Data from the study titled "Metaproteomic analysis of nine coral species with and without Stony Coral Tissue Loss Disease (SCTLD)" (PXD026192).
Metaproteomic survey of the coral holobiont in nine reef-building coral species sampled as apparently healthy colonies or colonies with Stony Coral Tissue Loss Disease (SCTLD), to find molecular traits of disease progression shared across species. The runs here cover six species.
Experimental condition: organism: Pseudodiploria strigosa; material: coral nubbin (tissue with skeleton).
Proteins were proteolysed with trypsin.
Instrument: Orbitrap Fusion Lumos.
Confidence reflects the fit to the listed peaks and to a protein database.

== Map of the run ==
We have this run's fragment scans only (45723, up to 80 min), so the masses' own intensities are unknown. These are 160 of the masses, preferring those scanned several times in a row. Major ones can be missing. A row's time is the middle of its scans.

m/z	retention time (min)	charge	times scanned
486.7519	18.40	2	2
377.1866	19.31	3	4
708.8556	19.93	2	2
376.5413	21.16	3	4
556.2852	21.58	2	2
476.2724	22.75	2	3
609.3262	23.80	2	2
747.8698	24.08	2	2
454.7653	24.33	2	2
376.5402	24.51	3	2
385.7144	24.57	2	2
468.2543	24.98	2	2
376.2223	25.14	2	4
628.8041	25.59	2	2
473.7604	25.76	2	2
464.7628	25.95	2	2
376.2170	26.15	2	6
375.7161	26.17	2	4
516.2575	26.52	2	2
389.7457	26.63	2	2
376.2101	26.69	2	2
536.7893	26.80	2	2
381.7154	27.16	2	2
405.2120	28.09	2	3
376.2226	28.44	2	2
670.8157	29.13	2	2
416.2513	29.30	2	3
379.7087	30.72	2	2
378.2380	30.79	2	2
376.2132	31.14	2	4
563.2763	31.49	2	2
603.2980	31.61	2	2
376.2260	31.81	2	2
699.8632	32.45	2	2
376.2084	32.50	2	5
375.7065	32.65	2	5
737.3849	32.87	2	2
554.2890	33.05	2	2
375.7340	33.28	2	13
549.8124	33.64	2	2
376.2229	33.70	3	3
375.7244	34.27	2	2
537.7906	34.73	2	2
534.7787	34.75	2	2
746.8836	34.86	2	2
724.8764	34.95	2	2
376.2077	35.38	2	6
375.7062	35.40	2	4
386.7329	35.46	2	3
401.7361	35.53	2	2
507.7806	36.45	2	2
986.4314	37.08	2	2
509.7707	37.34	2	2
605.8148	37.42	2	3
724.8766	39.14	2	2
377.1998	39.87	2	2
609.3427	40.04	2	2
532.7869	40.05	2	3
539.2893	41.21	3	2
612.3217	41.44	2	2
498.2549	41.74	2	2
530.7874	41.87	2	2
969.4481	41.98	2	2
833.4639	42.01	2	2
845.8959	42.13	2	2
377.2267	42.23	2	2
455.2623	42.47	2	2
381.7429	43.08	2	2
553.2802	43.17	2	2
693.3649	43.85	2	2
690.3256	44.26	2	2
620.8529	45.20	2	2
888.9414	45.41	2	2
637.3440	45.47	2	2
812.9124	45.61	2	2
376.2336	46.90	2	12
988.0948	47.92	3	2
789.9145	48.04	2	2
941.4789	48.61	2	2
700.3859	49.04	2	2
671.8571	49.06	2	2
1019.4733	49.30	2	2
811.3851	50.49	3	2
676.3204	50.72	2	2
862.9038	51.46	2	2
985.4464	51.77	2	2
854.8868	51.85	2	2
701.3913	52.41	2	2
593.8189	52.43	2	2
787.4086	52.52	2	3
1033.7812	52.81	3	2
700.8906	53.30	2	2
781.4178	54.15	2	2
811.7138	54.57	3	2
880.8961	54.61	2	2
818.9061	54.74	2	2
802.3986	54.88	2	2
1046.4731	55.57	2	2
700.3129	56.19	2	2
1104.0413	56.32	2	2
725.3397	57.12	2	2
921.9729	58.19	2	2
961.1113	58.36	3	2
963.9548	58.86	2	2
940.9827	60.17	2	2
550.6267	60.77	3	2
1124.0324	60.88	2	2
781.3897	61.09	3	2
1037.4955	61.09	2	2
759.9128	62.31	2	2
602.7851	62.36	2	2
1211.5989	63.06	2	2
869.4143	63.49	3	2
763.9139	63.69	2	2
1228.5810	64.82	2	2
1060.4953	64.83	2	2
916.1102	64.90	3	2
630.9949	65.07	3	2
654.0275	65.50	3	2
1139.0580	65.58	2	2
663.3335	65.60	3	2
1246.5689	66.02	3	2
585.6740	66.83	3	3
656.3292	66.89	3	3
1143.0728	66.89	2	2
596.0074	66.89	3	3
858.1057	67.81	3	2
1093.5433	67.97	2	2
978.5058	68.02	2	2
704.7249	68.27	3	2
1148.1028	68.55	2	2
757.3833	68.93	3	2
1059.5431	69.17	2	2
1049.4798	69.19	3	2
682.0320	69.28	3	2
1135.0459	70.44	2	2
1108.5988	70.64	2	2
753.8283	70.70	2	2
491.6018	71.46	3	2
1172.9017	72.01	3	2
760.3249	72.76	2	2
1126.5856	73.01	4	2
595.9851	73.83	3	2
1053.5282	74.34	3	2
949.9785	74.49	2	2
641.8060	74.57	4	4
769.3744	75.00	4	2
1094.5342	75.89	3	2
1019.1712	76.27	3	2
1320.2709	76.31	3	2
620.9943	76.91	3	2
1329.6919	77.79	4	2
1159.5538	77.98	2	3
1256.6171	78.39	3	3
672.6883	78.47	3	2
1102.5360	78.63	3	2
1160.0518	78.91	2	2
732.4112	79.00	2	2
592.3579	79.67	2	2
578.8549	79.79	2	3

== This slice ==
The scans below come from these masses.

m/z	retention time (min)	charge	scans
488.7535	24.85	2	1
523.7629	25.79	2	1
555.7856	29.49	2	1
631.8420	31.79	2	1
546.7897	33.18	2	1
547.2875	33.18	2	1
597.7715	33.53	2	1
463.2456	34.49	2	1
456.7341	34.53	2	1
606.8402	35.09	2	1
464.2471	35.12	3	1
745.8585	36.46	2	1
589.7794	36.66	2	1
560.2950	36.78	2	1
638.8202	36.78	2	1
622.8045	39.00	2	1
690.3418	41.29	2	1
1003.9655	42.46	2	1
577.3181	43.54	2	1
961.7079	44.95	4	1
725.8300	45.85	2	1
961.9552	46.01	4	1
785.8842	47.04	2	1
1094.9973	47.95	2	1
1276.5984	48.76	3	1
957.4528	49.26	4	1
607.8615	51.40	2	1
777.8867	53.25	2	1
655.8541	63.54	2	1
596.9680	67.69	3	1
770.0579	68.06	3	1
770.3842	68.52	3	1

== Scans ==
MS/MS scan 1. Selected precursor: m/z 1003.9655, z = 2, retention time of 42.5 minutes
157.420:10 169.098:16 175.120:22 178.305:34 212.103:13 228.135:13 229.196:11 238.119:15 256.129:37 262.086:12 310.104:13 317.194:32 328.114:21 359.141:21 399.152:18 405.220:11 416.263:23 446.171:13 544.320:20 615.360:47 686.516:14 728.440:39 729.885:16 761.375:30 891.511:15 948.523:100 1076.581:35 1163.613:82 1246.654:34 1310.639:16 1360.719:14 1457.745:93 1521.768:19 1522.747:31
Assignments: y9+ = 948.523; y14-CH4SO+ = 1457.745; y11+ = 1163.613; y6+ = 615.360; y7+ = 728.440; internal PAS = 256.129; y10+ = 1076.581; y12-CH4SO+ = 1246.654; y3+ = 317.194; y14++ = 761.375; y4+ = 416.263; y1+ = 175.120; internal PNM[Oxidation] = 359.141; b3+ = 328.114; y5+ = 544.320; y14+ = 1521.768; b4+ = 399.152; internal PA = 169.098; y12+ = 1310.639; y8+ = 891.511; internal PAS-H2O = 238.119; internal PN = 212.103; internal SPNM[Oxidation] = 446.171; internal QV = 228.135; b3-H2O+ = 310.104; internal NM[Oxidation] = 262.086
Candidate sequences: {"DDPASPNM[Oxidation]SQGYLAQVAAR": 0.50, "DDPASPNM[Oxidation]SQGYIAQVAAR": 0.50}
Mass alone cannot separate the I and L versions.

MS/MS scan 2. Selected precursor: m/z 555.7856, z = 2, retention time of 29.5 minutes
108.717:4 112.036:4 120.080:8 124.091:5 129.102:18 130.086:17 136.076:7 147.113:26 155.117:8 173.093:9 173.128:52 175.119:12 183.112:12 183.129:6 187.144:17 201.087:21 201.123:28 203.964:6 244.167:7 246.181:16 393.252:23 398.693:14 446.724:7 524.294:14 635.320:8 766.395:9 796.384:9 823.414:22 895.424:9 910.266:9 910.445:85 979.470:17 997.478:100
Assignments: y9+ = 997.478; y8+ = 910.445; a2+ = 173.128; b2+ = 201.123; y1+ = 147.113; y3+ = 393.252; y7+ = 823.414; y1-H2O+ = 129.102; y1-NH3+ = 130.086; y9-H2O+ = 979.470; y2+ = 246.181; y4+ = 524.294; b2-H2O+ = 183.112; y6+ = 766.395; imm F = 120.080; y5-NH3+ = 635.320; y8-H2O++ = 446.724
Candidate sequences: {"ISSGNQMFVK": 0.99}

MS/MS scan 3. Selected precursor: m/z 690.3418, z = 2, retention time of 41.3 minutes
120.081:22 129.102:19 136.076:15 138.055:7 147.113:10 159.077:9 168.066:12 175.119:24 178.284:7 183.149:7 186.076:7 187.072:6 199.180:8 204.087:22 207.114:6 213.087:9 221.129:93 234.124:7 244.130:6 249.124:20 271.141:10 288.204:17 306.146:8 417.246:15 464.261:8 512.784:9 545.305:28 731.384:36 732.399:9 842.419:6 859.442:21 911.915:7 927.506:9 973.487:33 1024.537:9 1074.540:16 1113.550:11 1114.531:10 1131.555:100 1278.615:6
Assignments: y9+ = 1131.555; a2+ = 221.129; y5+ = 731.384; y7+ = 973.487; y4+ = 545.305; y1+ = 175.119; imm F = 120.081; y6+ = 859.442; b2+ = 249.124; y2+ = 288.204; y8+ = 1074.540; y3+ = 417.246; y9-H2O+ = 1113.550; y9-NH3+ = 1114.531; internal GT = 159.077; b3+ = 306.146; y10+ = 1278.615; y6-NH3+ = 842.419
Candidate sequences: {"TFGTNQWQELR": 0.99}

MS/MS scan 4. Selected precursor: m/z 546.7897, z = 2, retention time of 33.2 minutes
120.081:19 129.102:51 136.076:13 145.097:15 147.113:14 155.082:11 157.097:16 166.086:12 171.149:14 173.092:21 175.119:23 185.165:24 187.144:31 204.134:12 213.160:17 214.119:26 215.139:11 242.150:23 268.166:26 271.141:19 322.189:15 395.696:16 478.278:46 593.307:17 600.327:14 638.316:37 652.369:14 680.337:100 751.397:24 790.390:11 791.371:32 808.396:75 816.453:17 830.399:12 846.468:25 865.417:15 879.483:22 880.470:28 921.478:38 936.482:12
Assignments: a2+ = 129.102; y6+ = 638.316; internal GVG = 214.119; y7+ = 751.397; b3+ = 271.141; b2+ = 157.097; y1+ = 147.113; imm Y = 136.076; y2+ = 204.134; y9+ = 936.482
Candidate sequences: {"GVNAIYDGVGK": 0.90}

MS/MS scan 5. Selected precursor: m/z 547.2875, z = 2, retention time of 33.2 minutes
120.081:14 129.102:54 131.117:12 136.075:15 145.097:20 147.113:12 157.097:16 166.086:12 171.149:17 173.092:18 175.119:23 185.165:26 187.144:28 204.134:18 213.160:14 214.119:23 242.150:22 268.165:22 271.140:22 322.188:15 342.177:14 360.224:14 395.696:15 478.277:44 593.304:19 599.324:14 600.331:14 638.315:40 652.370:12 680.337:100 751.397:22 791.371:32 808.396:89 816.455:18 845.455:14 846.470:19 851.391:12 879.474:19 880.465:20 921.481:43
Assignments: a2+ = 129.102; y6+ = 638.315; internal GVG = 214.119; b3+ = 271.140; y7+ = 751.397; y2+ = 204.134; b2+ = 157.097; imm Y = 136.075; y4+ = 360.224; b4+ = 342.177; y1+ = 147.113
Candidate sequences: {"GVNAIYDGVGK picked at isotope +1": 0.99}

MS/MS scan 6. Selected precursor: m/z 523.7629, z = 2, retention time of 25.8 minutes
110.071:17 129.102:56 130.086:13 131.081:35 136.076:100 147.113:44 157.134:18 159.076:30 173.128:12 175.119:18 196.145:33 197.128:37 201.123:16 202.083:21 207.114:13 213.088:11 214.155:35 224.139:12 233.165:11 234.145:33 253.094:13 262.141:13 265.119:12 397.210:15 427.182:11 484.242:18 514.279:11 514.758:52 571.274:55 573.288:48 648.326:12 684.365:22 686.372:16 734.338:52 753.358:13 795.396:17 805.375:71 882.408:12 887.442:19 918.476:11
Assignments: imm Y = 136.076; y7+ = 805.375; y1-H2O+ = 129.102; y5+ = 571.274; prec-H2O++ = 514.758; y6+ = 734.338; y1+ = 147.113; a2+ = 214.155; y2+ = 234.145; y4+ = 484.242; y3+ = 397.210; y1-NH3+ = 130.086; b2-H2O+ = 224.139; b8-H2O+ = 882.408
Candidate sequences: {"QLAYSSYSK": 0.99}

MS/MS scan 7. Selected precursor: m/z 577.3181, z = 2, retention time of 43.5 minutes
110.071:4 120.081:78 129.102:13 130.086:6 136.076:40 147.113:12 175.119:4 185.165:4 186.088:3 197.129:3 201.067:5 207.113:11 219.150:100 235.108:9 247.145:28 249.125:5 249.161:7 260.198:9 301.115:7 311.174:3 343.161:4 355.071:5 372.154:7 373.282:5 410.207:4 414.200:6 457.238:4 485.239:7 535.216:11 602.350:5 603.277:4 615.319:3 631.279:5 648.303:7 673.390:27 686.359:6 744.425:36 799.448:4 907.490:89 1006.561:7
Assignments: a2+ = 219.150; y8+ = 907.490; imm F = 120.081; imm Y = 136.076; y7+ = 744.425; b2+ = 247.145; y6+ = 673.390; y1-H2O+ = 129.102; y1+ = 147.113; internal YA-CO = 207.113; y2+ = 260.198; internal YA = 235.108; internal AAND = 372.154; internal AND = 301.115; y9+ = 1006.561; internal ANDL = 414.200; y1-NH3+ = 130.086; y5+ = 602.350; y3+ = 373.282; internal NDL = 343.161; b3+ = 410.207; internal AN = 186.088
Candidate sequences: {"FVYAANDLLK": 0.99}

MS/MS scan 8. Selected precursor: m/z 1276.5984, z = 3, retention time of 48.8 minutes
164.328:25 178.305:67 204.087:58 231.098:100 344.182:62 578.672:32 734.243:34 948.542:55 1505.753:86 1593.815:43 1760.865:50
Assignments: b2+ = 231.098; y14+ = 1505.753; b3+ = 344.182; y17+ = 1760.865
Candidate sequences: {"TELVDGSYYSQTHNIQDDPASPNMSQGYLAQVAAR picked at isotope +1": 0.30, "TELVDGSYYSQTHNIQDDPASPNMSQGYIAQVAAR picked at isotope +1": 0.30}
Mass alone cannot separate the I and L versions.

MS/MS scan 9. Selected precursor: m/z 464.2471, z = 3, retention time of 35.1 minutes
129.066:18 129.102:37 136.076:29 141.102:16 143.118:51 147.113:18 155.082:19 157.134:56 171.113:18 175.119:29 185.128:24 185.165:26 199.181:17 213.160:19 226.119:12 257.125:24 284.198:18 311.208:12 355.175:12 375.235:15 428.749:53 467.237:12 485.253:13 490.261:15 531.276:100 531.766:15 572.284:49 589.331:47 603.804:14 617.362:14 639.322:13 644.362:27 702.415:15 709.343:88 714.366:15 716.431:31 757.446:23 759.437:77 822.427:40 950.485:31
Assignments: y5+ = 709.343; a2+ = 157.134; y4+ = 572.284; y6+ = 822.427; y7+ = 950.485; y1+ = 175.119; imm Y = 136.076; internal GAQ = 257.125; b2+ = 185.128; y10++ = 603.804; y11++ = 639.322; y3+ = 485.253; y5++ = 355.175; y7-NH3++ = 467.237
Candidate sequences: {"LAGAQQIHSFYR": 0.99}

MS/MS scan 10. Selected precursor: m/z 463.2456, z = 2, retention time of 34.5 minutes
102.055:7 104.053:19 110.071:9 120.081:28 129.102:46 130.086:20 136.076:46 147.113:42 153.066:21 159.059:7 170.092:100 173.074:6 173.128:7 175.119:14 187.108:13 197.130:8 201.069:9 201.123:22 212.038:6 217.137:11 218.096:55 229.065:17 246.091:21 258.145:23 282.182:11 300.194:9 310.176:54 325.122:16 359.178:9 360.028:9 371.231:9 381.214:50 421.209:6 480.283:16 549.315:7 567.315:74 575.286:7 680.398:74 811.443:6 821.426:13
Assignments: y6+ = 680.398; y5+ = 567.315; a2+ = 218.096; y2+ = 310.176; y3+ = 381.214; imm Y = 136.076; y1-H2O+ = 129.102; y1+ = 147.113; internal SVA = 258.145; internal LS = 201.123; b2+ = 246.091; y1-NH3+ = 130.086; imm M = 104.053; b2-NH3+ = 229.065; y4+ = 480.283; internal SV = 187.108; internal LSV-H2O = 282.182; internal LSVA = 371.231; b3+ = 359.178; internal LSV = 300.194; internal LS-CO = 173.128; internal SVAY = 421.209; y7+ = 811.443
Candidate sequences: {"NMLSVAYK": 0.99}

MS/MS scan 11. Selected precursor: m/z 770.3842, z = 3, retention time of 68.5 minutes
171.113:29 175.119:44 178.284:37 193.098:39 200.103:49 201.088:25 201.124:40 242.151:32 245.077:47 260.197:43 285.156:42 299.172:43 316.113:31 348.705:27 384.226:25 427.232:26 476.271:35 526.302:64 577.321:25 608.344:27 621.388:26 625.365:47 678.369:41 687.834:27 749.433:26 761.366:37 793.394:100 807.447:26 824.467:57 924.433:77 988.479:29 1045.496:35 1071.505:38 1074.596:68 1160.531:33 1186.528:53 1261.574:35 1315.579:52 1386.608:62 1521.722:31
Assignments: y7+ = 793.394; y8+ = 924.433; y12+ = 1386.608; b8+ = 824.467; y10+ = 1186.528; y11+ = 1315.579; internal AQ = 200.103; internal ED = 245.077; b6+ = 625.365; y2+ = 260.197; internal AQV = 299.172; y6+ = 678.369; y9+ = 1071.505; y4+ = 476.271; b2+ = 242.151; internal AED = 316.113; internal VA = 171.113; b6-NH3+ = 608.344; b8-NH3+ = 807.447; internal NGVI = 384.226; internal AE = 201.088; y5+ = 577.321
Candidate sequences: {"LQNGVIAQVAEDFMDTTTN[Deamidated]LK": 0.95}

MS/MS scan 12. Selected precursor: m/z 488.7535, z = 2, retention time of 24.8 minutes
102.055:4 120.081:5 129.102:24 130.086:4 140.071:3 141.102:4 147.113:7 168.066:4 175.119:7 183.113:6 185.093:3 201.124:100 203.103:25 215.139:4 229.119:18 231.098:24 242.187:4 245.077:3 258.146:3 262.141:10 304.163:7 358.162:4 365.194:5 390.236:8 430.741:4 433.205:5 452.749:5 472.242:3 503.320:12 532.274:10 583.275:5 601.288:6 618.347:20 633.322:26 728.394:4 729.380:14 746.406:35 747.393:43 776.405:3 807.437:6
Assignments: a2+ = 201.124; y6+ = 747.393; y1-H2O+ = 129.102; y5+ = 618.347; b2+ = 229.119; y6-H2O+ = 729.380; y4+ = 503.320; y2+ = 262.141; y3+ = 390.236; y1+ = 147.113; y6-H2O++ = 365.194; internal LK = 242.187; y1-NH3+ = 130.086; b3+ = 358.162; y7++ = 430.741; imm E = 102.055; internal DLKD = 472.242; internal ED = 245.077
Candidate sequences: {"DLEDLKDK picked at isotope +1": 0.99}

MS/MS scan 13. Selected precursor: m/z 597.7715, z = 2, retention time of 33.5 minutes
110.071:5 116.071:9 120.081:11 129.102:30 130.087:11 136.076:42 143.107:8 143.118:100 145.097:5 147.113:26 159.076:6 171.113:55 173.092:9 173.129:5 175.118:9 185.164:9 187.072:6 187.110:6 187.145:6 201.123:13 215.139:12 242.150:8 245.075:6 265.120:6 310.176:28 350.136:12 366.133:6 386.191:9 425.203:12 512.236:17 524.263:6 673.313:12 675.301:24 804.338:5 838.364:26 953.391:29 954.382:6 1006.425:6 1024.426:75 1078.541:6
Assignments: a2+ = 143.118; y8+ = 1024.426; b2+ = 171.113; imm Y = 136.076; y1-H2O+ = 129.102; y7+ = 953.391; y2+ = 310.176; y1+ = 147.113; y6+ = 838.364; y5+ = 675.301; y4+ = 512.236; internal ADY = 350.136; y3+ = 425.203; y1-NH3+ = 130.087; b3+ = 242.150; internal AD-CO = 159.076; internal YSD = 366.133; internal AD = 187.072; y8-H2O+ = 1006.425
Candidate sequences: {"AVADYYSDYK": 0.99}

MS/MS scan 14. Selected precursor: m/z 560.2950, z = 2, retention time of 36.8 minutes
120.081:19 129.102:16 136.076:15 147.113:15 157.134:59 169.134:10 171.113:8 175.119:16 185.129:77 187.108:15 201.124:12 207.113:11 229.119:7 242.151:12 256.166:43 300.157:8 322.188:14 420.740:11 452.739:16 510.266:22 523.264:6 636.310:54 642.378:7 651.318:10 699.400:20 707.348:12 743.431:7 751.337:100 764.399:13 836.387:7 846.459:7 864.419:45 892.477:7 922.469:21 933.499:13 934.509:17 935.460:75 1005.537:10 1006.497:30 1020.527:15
Assignments: y6+ = 751.337; b2+ = 185.129; y8+ = 935.460; a2+ = 157.134; y5+ = 636.310; y7+ = 864.419; b3+ = 256.166; y9+ = 1006.497; imm F = 120.081; y1+ = 175.119; y2+ = 322.188; internal ID-CO = 201.124; internal AID = 300.157; internal ID = 229.119
Candidate sequences: {"LAAIDGQEFR": 0.99}

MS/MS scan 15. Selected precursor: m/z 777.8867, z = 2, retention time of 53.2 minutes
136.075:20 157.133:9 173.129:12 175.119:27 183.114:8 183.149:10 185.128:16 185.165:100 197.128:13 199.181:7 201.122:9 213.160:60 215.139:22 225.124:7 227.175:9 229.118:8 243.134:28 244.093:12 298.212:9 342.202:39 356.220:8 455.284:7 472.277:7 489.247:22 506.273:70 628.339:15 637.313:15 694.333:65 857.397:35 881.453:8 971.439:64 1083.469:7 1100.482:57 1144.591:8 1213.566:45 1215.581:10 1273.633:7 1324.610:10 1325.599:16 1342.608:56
Assignments: a2+ = 185.165; y4+ = 506.273; y6+ = 694.333; y8+ = 971.439; b2+ = 213.160; y9+ = 1100.482; y11+ = 1342.608; y10+ = 1213.566; b3+ = 342.202; y7+ = 857.397; internal IE = 243.134; y1+ = 175.119; y4-NH3+ = 489.247; internal IE-CO = 215.139; imm Y = 136.075; y5+ = 637.313; internal EN = 244.093; y11-H2O+ = 1324.610; internal IEL = 356.220; b4+ = 455.284; internal IE-H2O = 225.124
Candidate sequences: {"VIELENYGMPFSR": 0.99}

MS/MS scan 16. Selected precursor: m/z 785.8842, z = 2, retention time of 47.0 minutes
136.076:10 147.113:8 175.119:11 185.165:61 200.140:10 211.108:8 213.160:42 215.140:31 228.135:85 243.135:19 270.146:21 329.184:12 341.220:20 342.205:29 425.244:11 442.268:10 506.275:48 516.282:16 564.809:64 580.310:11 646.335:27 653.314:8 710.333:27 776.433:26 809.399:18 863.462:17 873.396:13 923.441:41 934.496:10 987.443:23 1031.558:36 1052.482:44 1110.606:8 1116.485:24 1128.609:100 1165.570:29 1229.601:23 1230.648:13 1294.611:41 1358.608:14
Compared with scan 15, the neutral mass is about 15.99 Da heavier. Recurring here: scan 15's b2+, b3+, y1+ and y4+. Shifted by that mass: scan 15's y5+ to 653.314, y6+ to 710.333, y7+ to 873.396, y8+ to 987.443, y9+ to 1116.485.
Assignments: a2+ = 185.165; y4+ = 506.275; y9-CH4SO+ = 1052.482; b2+ = 213.160; y8-CH4SO+ = 923.441; y11-CH4SO+ = 1294.611; b3+ = 342.205; y10-CH4SO+ = 1165.570; y6+ = 710.333; y6-CH4SO+ = 646.335; y9+ = 1116.485; y8+ = 987.443; y7-CH4SO+ = 809.399; y11+ = 1358.608; y7+ = 873.396; y1+ = 175.119; imm Y = 136.076; y5+ = 653.314
Candidate sequences: {"VIELENYGM[Oxidation]PFSR": 0.99}

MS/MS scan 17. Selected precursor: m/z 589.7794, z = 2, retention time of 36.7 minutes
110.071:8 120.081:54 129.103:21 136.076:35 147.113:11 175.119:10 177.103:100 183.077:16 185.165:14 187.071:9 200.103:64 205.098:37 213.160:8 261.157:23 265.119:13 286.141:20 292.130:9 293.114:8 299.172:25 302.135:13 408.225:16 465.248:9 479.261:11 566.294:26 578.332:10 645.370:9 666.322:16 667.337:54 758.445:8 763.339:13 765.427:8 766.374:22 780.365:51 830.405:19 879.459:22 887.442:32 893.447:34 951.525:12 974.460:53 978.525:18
Assignments: a2+ = 177.103; y6+ = 667.337; imm F = 120.081; y9+ = 974.460; b2+ = 205.098; imm Y = 136.076; y5+ = 566.294; y2+ = 261.157; y1-H2O+ = 129.103; y7+ = 830.405; y3+ = 408.225; internal YT = 265.119; y4+ = 479.261; y1+ = 147.113; b3+ = 292.130
Candidate sequences: {"GFSGYTSAFNK": 0.99}

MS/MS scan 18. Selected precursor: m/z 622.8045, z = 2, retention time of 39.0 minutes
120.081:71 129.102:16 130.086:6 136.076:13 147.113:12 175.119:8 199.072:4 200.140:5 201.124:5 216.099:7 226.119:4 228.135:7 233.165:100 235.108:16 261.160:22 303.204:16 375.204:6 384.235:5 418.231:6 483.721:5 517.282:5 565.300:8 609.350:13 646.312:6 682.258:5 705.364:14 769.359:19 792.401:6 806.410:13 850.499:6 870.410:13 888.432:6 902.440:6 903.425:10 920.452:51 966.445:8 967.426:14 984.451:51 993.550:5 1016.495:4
Assignments: a2+ = 233.165; imm F = 120.081; y9-CH4SO+ = 920.452; y9+ = 984.451; b2+ = 261.160; y7+ = 769.359; y3+ = 303.204; y1-H2O+ = 129.102; y9-NH3+ = 967.426; y7-CH4SO+ = 705.364; y8+ = 870.410; y8-CH4SO+ = 806.410; y1+ = 147.113; y9-H2O+ = 966.445; y5+ = 565.300; internal NT = 216.099; internal IN = 228.135; b3+ = 375.204; y1-NH3+ = 130.086; y4+ = 418.231; internal IN-CO = 200.140; y9-H2O++ = 483.721
Candidate sequences: {"FINTGM[Oxidation]FDGVK": 0.99}

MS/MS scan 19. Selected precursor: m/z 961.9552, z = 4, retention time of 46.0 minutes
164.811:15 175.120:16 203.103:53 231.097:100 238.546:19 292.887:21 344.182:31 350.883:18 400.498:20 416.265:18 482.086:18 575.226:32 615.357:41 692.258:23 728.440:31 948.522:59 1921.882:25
Assignments: b2+ = 231.097; y9+ = 948.522; a2+ = 203.103; y6+ = 615.357; b3+ = 344.182; y7+ = 728.440; prec++ = 1921.882; y4+ = 416.265; y1+ = 175.120
Candidate sequences: {"TELVDGSYYSQTHNIQDDPASPNM[Oxidation]SQGYLAQVAAR picked at isotope +2": 0.25, "TELVDGSYYSQTHNIQDDPASPNM[Oxidation]SQGYIAQVAAR picked at isotope +2": 0.25}
Mass alone cannot separate the I and L versions.

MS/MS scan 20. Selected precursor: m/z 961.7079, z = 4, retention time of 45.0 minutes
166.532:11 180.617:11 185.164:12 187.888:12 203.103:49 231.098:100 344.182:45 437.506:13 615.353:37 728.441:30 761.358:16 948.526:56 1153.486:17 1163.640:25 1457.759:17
Assignments: b2+ = 231.098; y9+ = 948.526; a2+ = 203.103; b3+ = 344.182; y6+ = 615.353; y7+ = 728.441; y14-CH4SO+ = 1457.759
Candidate sequences: {"TELVDGSYYSQTHNIQDDPASPNM[Oxidation]SQGYLAQVAAR picked at isotope +1": 0.25, "TELVDGSYYSQTHNIQDDPASPNM[Oxidation]SQGYIAQVAAR picked at isotope +1": 0.25}
Mass alone cannot separate the I and L versions.

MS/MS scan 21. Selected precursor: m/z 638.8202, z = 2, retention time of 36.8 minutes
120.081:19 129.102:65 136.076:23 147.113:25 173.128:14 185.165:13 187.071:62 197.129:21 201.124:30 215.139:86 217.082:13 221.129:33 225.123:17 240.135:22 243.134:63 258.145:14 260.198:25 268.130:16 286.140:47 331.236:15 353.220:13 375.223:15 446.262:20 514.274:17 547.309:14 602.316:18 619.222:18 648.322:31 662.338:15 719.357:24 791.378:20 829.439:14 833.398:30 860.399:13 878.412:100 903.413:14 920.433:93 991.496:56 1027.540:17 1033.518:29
Assignments: y8+ = 878.412; b2+ = 187.071; y9+ = 991.496; b3+ = 286.140; y2+ = 260.198; y7+ = 791.378; y4+ = 446.262; b3-H2O+ = 268.130; y6+ = 662.338; y3+ = 331.236; a3+ = 258.145; y5+ = 547.309; y8-H2O+ = 860.399
Candidate sequences: {"EGVISEDTDAKL": 0.99}

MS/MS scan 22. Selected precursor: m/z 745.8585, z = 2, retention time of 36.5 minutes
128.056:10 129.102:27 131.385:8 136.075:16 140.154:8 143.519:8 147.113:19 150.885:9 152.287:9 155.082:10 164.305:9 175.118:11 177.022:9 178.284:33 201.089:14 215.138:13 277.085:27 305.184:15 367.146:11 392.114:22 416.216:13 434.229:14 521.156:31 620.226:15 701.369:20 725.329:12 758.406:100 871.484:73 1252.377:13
Assignments: y8+ = 758.406; y9+ = 871.484; b4+ = 521.156; internal EM[Oxidation] = 277.085; y1-H2O+ = 129.102; b3+ = 392.114; y1+ = 147.113; b5+ = 620.226; y3+ = 305.184; y4+ = 434.229; y4-H2O+ = 416.216; internal GP = 155.082
Candidate sequences: {"DEM[Oxidation]EVIGPAVEGTK": 0.99}

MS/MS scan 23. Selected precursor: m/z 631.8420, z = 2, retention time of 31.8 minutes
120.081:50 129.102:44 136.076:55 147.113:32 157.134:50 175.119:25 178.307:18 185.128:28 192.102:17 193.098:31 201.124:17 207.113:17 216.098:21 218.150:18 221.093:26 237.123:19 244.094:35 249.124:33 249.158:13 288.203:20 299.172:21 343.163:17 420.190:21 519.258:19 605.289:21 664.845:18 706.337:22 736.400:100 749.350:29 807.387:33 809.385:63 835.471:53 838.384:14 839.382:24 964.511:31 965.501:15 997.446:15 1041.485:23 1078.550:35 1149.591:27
Assignments: y6+ = 736.400; imm Y = 136.076; y7+ = 835.471; a2+ = 157.134; y1-H2O+ = 129.102; y9+ = 1078.550; y1+ = 147.113; y8+ = 964.511; b2+ = 185.128; y10+ = 1149.591; b3+ = 299.172; internal YQQ = 420.190; internal VYQQ = 519.258; y2+ = 218.150; y2-NH3+ = 201.124; internal NEV = 343.163
Candidate sequences: {"LANEVYQQVAK": 0.99}

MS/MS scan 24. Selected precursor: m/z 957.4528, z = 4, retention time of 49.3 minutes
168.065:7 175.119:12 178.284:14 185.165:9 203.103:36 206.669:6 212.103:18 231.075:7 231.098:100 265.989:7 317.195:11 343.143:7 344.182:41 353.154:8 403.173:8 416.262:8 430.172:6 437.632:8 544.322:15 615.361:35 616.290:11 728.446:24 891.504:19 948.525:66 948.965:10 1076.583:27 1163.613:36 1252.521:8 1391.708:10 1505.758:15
Assignments: b2+ = 231.098; y9+ = 948.525; b3+ = 344.182; a2+ = 203.103; y11+ = 1163.613; y6+ = 615.361; y10+ = 1076.583; y7+ = 728.446; y8+ = 891.504; internal PN = 212.103; y14+ = 1505.758; y5+ = 544.322; y1+ = 175.119; y3+ = 317.195; y4+ = 416.262; internal PNM = 343.143
Candidate sequences: {"TELVDGSYYSQTHNIQDDPASPNMSQGYLAQVAAR": 0.45, "TELVDGSYYSQTHNIQDDPASPNMSQGYIAQVAAR": 0.45}
Mass alone cannot separate the I and L versions.

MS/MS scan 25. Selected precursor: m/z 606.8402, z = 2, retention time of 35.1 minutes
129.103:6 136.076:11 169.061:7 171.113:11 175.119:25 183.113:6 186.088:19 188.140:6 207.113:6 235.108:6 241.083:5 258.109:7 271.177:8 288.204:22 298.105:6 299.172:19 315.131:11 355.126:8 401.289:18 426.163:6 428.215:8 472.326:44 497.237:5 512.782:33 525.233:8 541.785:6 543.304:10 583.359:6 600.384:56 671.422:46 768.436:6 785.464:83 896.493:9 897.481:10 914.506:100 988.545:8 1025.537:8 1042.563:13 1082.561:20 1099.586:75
Assignments: y8+ = 914.506; y7+ = 785.464; y10+ = 1099.586; y5+ = 600.384; y6+ = 671.422; y4+ = 472.326; y9-H2O++ = 512.782; y1+ = 175.119; y2+ = 288.204; y10-NH3+ = 1082.561; internal GQ = 186.088; b3+ = 299.172; y3+ = 401.289; y9+ = 1042.563; internal GQE = 315.131; b2+ = 171.113; y8-NH3+ = 897.481; y8-H2O+ = 896.493; a3+ = 271.177; b4+ = 428.215; y9-NH3+ = 1025.537; b5-NH3+ = 525.233; internal QE = 258.109; y10-NH3++ = 541.785; y5-NH3+ = 583.359; y7-NH3+ = 768.436
Candidate sequences: {"LGQENAQALLR": 0.99}

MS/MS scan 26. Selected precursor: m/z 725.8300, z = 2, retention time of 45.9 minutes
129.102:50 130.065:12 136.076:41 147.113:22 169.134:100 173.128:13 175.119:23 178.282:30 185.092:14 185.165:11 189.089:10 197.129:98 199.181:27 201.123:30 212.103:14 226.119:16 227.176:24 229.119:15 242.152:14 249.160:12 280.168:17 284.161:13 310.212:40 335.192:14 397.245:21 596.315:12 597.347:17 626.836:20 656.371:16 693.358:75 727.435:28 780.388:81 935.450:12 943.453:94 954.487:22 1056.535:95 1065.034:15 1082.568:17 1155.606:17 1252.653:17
Assignments: none
Candidate sequences: unidentified

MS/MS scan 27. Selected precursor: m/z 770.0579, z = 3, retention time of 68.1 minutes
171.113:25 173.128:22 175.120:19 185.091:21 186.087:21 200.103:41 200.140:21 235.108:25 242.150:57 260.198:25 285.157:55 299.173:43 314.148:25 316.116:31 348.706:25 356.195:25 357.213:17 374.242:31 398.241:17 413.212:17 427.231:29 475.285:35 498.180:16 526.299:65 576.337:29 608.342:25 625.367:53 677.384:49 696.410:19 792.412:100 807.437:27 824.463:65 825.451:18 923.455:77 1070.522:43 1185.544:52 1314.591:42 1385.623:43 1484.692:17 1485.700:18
Relative to scan 11, this peptide measures about 0.98 Da lighter. Shared peaks include scan 11's b2+, b6+, b8+ and y2+. Shifted by that mass: scan 11's y4+ to 475.285, y5+ to 576.337, y6+ to 677.384, y7+ to 792.412, y8+ to 923.455.
Assignments: y7+ = 792.412; y8+ = 923.455; b8+ = 824.463; b2+ = 242.150; b6+ = 625.367; y10+ = 1185.544; y6+ = 677.384; internal AQV = 299.173; y9+ = 1070.522; y12+ = 1385.623; y11+ = 1314.591; internal AQ = 200.103; y4+ = 475.285; y3+ = 374.242; internal AED = 316.116; y5+ = 576.337; b8-NH3+ = 807.437; y2+ = 260.198; b6-NH3+ = 608.342; b3+ = 356.195; internal VA = 171.113; b7+ = 696.410; y13+ iso1 = 1485.700; y13+ = 1484.692; b4+ = 413.212; y3-NH3+ = 357.213
Candidate sequences: {"LQNGVIAQVAEDFMDTTTNLK": 0.98}

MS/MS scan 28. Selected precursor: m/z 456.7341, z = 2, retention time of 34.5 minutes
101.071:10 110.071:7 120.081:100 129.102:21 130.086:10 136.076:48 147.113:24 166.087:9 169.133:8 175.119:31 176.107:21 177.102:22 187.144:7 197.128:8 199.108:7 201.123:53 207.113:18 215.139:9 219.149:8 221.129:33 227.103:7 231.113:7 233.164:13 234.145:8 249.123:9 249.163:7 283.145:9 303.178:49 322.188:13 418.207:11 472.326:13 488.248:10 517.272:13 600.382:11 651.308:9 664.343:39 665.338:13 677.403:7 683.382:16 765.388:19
Assignments: imm F = 120.081; y2+ = 303.178; y5+ = 664.343; a2+ = 221.129; y1+ = 175.119; y6+ = 765.388; y4+ = 517.272; y3+ = 418.207; imm Q = 101.071; b2+ = 249.123; b2-H2O+ = 231.113
Candidate sequences: {"FTFVDQR": 0.95}

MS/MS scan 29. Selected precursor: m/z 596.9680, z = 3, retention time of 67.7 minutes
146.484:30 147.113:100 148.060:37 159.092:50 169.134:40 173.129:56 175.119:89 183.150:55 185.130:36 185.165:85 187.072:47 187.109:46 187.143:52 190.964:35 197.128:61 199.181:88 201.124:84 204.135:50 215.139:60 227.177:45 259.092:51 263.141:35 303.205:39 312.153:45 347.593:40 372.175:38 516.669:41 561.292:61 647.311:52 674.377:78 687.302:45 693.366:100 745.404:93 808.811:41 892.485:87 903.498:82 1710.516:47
Assignments: none
Candidate sequences: unassigned

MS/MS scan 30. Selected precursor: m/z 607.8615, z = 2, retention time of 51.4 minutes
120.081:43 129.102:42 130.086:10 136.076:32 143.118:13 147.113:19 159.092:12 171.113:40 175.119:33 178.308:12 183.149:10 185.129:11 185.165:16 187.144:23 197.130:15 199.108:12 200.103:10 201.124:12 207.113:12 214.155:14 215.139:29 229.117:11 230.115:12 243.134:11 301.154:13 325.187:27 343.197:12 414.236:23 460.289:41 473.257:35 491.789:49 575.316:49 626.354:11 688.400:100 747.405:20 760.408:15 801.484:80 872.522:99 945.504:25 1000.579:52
Assignments: y6+ = 688.400; y8+ = 872.522; y7+ = 801.484; y9+ = 1000.579; y5+ = 575.316; y9-H2O++ = 491.789; y4+ = 460.289; y1+ = 175.119; b2+ = 215.139; b3-H2O+ = 325.187; a2+ = 187.144; b4+ = 414.236; b2-H2O+ = 197.130; internal TQA = 301.154; b3+ = 343.197; internal LD-CO = 201.124; internal TQ = 230.115; internal AI = 185.129; internal LD = 229.117; internal QA = 200.103
Candidate sequences: {"LTQAILDALTR": 0.99}

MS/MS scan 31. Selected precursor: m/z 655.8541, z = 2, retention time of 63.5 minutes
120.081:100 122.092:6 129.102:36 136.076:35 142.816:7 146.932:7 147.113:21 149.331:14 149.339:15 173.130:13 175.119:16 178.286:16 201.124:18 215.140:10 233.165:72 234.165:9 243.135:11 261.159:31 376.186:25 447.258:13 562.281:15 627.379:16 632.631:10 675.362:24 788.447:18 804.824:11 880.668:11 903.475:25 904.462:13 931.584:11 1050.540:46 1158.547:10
Assignments: imm F = 120.081; a2+ = 233.165; y9+ = 1050.540; y1-H2O+ = 129.102; b2+ = 261.159; y8+ = 903.475; internal LFD = 376.186; y6+ = 675.362; y1+ = 147.113; y2-NH3+ = 201.124; y7+ = 788.447; y5+ = 562.281; y4+ = 447.258
Candidate sequences: {"FLFDLLDTQAK": 0.90}

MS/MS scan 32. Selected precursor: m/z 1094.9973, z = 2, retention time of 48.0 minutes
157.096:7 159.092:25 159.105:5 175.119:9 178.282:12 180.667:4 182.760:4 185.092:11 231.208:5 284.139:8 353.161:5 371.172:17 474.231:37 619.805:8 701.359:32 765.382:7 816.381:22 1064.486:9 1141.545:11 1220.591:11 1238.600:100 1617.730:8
Assignments: y12+ = 1238.600; y4+ = 474.231; y7+ = 701.359; imm W = 159.092; y8+ = 816.381; b3+ = 371.172; y12-H2O+ = 1220.591; y11+ = 1141.545; b2+ = 185.092; y1+ = 175.119; y12++ = 619.805; y15+ = 1617.730; internal PW = 284.139; a2+ = 157.096; b3-H2O+ = 353.161
Candidate sequences: {"SPWSNTYDPPLDDGAVPSDR": 0.90}

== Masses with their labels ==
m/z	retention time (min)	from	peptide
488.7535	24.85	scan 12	DLEDLKDK picked at isotope +1
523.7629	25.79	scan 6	QLAYSSYSK
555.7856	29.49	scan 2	ISSGNQMFVK
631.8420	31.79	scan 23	LANEVYQQVAK
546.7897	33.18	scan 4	GVNAIYDGVGK
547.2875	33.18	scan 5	GVNAIYDGVGK picked at isotope +1
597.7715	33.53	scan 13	AVADYYSDYK
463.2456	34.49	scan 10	NMLSVAYK
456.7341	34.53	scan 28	FTFVDQR
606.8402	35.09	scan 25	LGQENAQALLR
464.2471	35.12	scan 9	LAGAQQIHSFYR
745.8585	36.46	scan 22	DEM[Oxidation]EVIGPAVEGTK
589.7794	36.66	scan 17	GFSGYTSAFNK
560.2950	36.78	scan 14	LAAIDGQEFR
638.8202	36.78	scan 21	EGVISEDTDAKL
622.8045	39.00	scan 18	FINTGM[Oxidation]FDGVK
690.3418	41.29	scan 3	TFGTNQWQELR
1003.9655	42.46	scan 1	DDPASPNM[Oxidation]SQGYLAQVAAR (I or L uncertain)
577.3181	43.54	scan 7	FVYAANDLLK
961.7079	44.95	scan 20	TELVDGSYYSQTHNIQDDPASPNM[Oxidation]SQGYLAQVAAR picked at isotope +1 (only a guess)
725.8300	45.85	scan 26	no label
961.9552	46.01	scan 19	TELVDGSYYSQTHNIQDDPASPNM[Oxidation]SQGYLAQVAAR picked at isotope +2 (only a guess)
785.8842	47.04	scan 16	VIELENYGM[Oxidation]PFSR
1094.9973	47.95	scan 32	SPWSNTYDPPLDDGAVPSDR
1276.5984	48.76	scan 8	TELVDGSYYSQTHNIQDDPASPNMSQGYLAQVAAR picked at isotope +1 (only a guess)
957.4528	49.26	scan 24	TELVDGSYYSQTHNIQDDPASPNMSQGYLAQVAAR (I or L uncertain)
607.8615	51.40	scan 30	LTQAILDALTR
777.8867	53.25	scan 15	VIELENYGMPFSR
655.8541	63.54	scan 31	FLFDLLDTQAK
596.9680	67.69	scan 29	no label
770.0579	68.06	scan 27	LQNGVIAQVAEDFMDTTTNLK
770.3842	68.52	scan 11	LQNGVIAQVAEDFMDTTTN[Deamidated]LK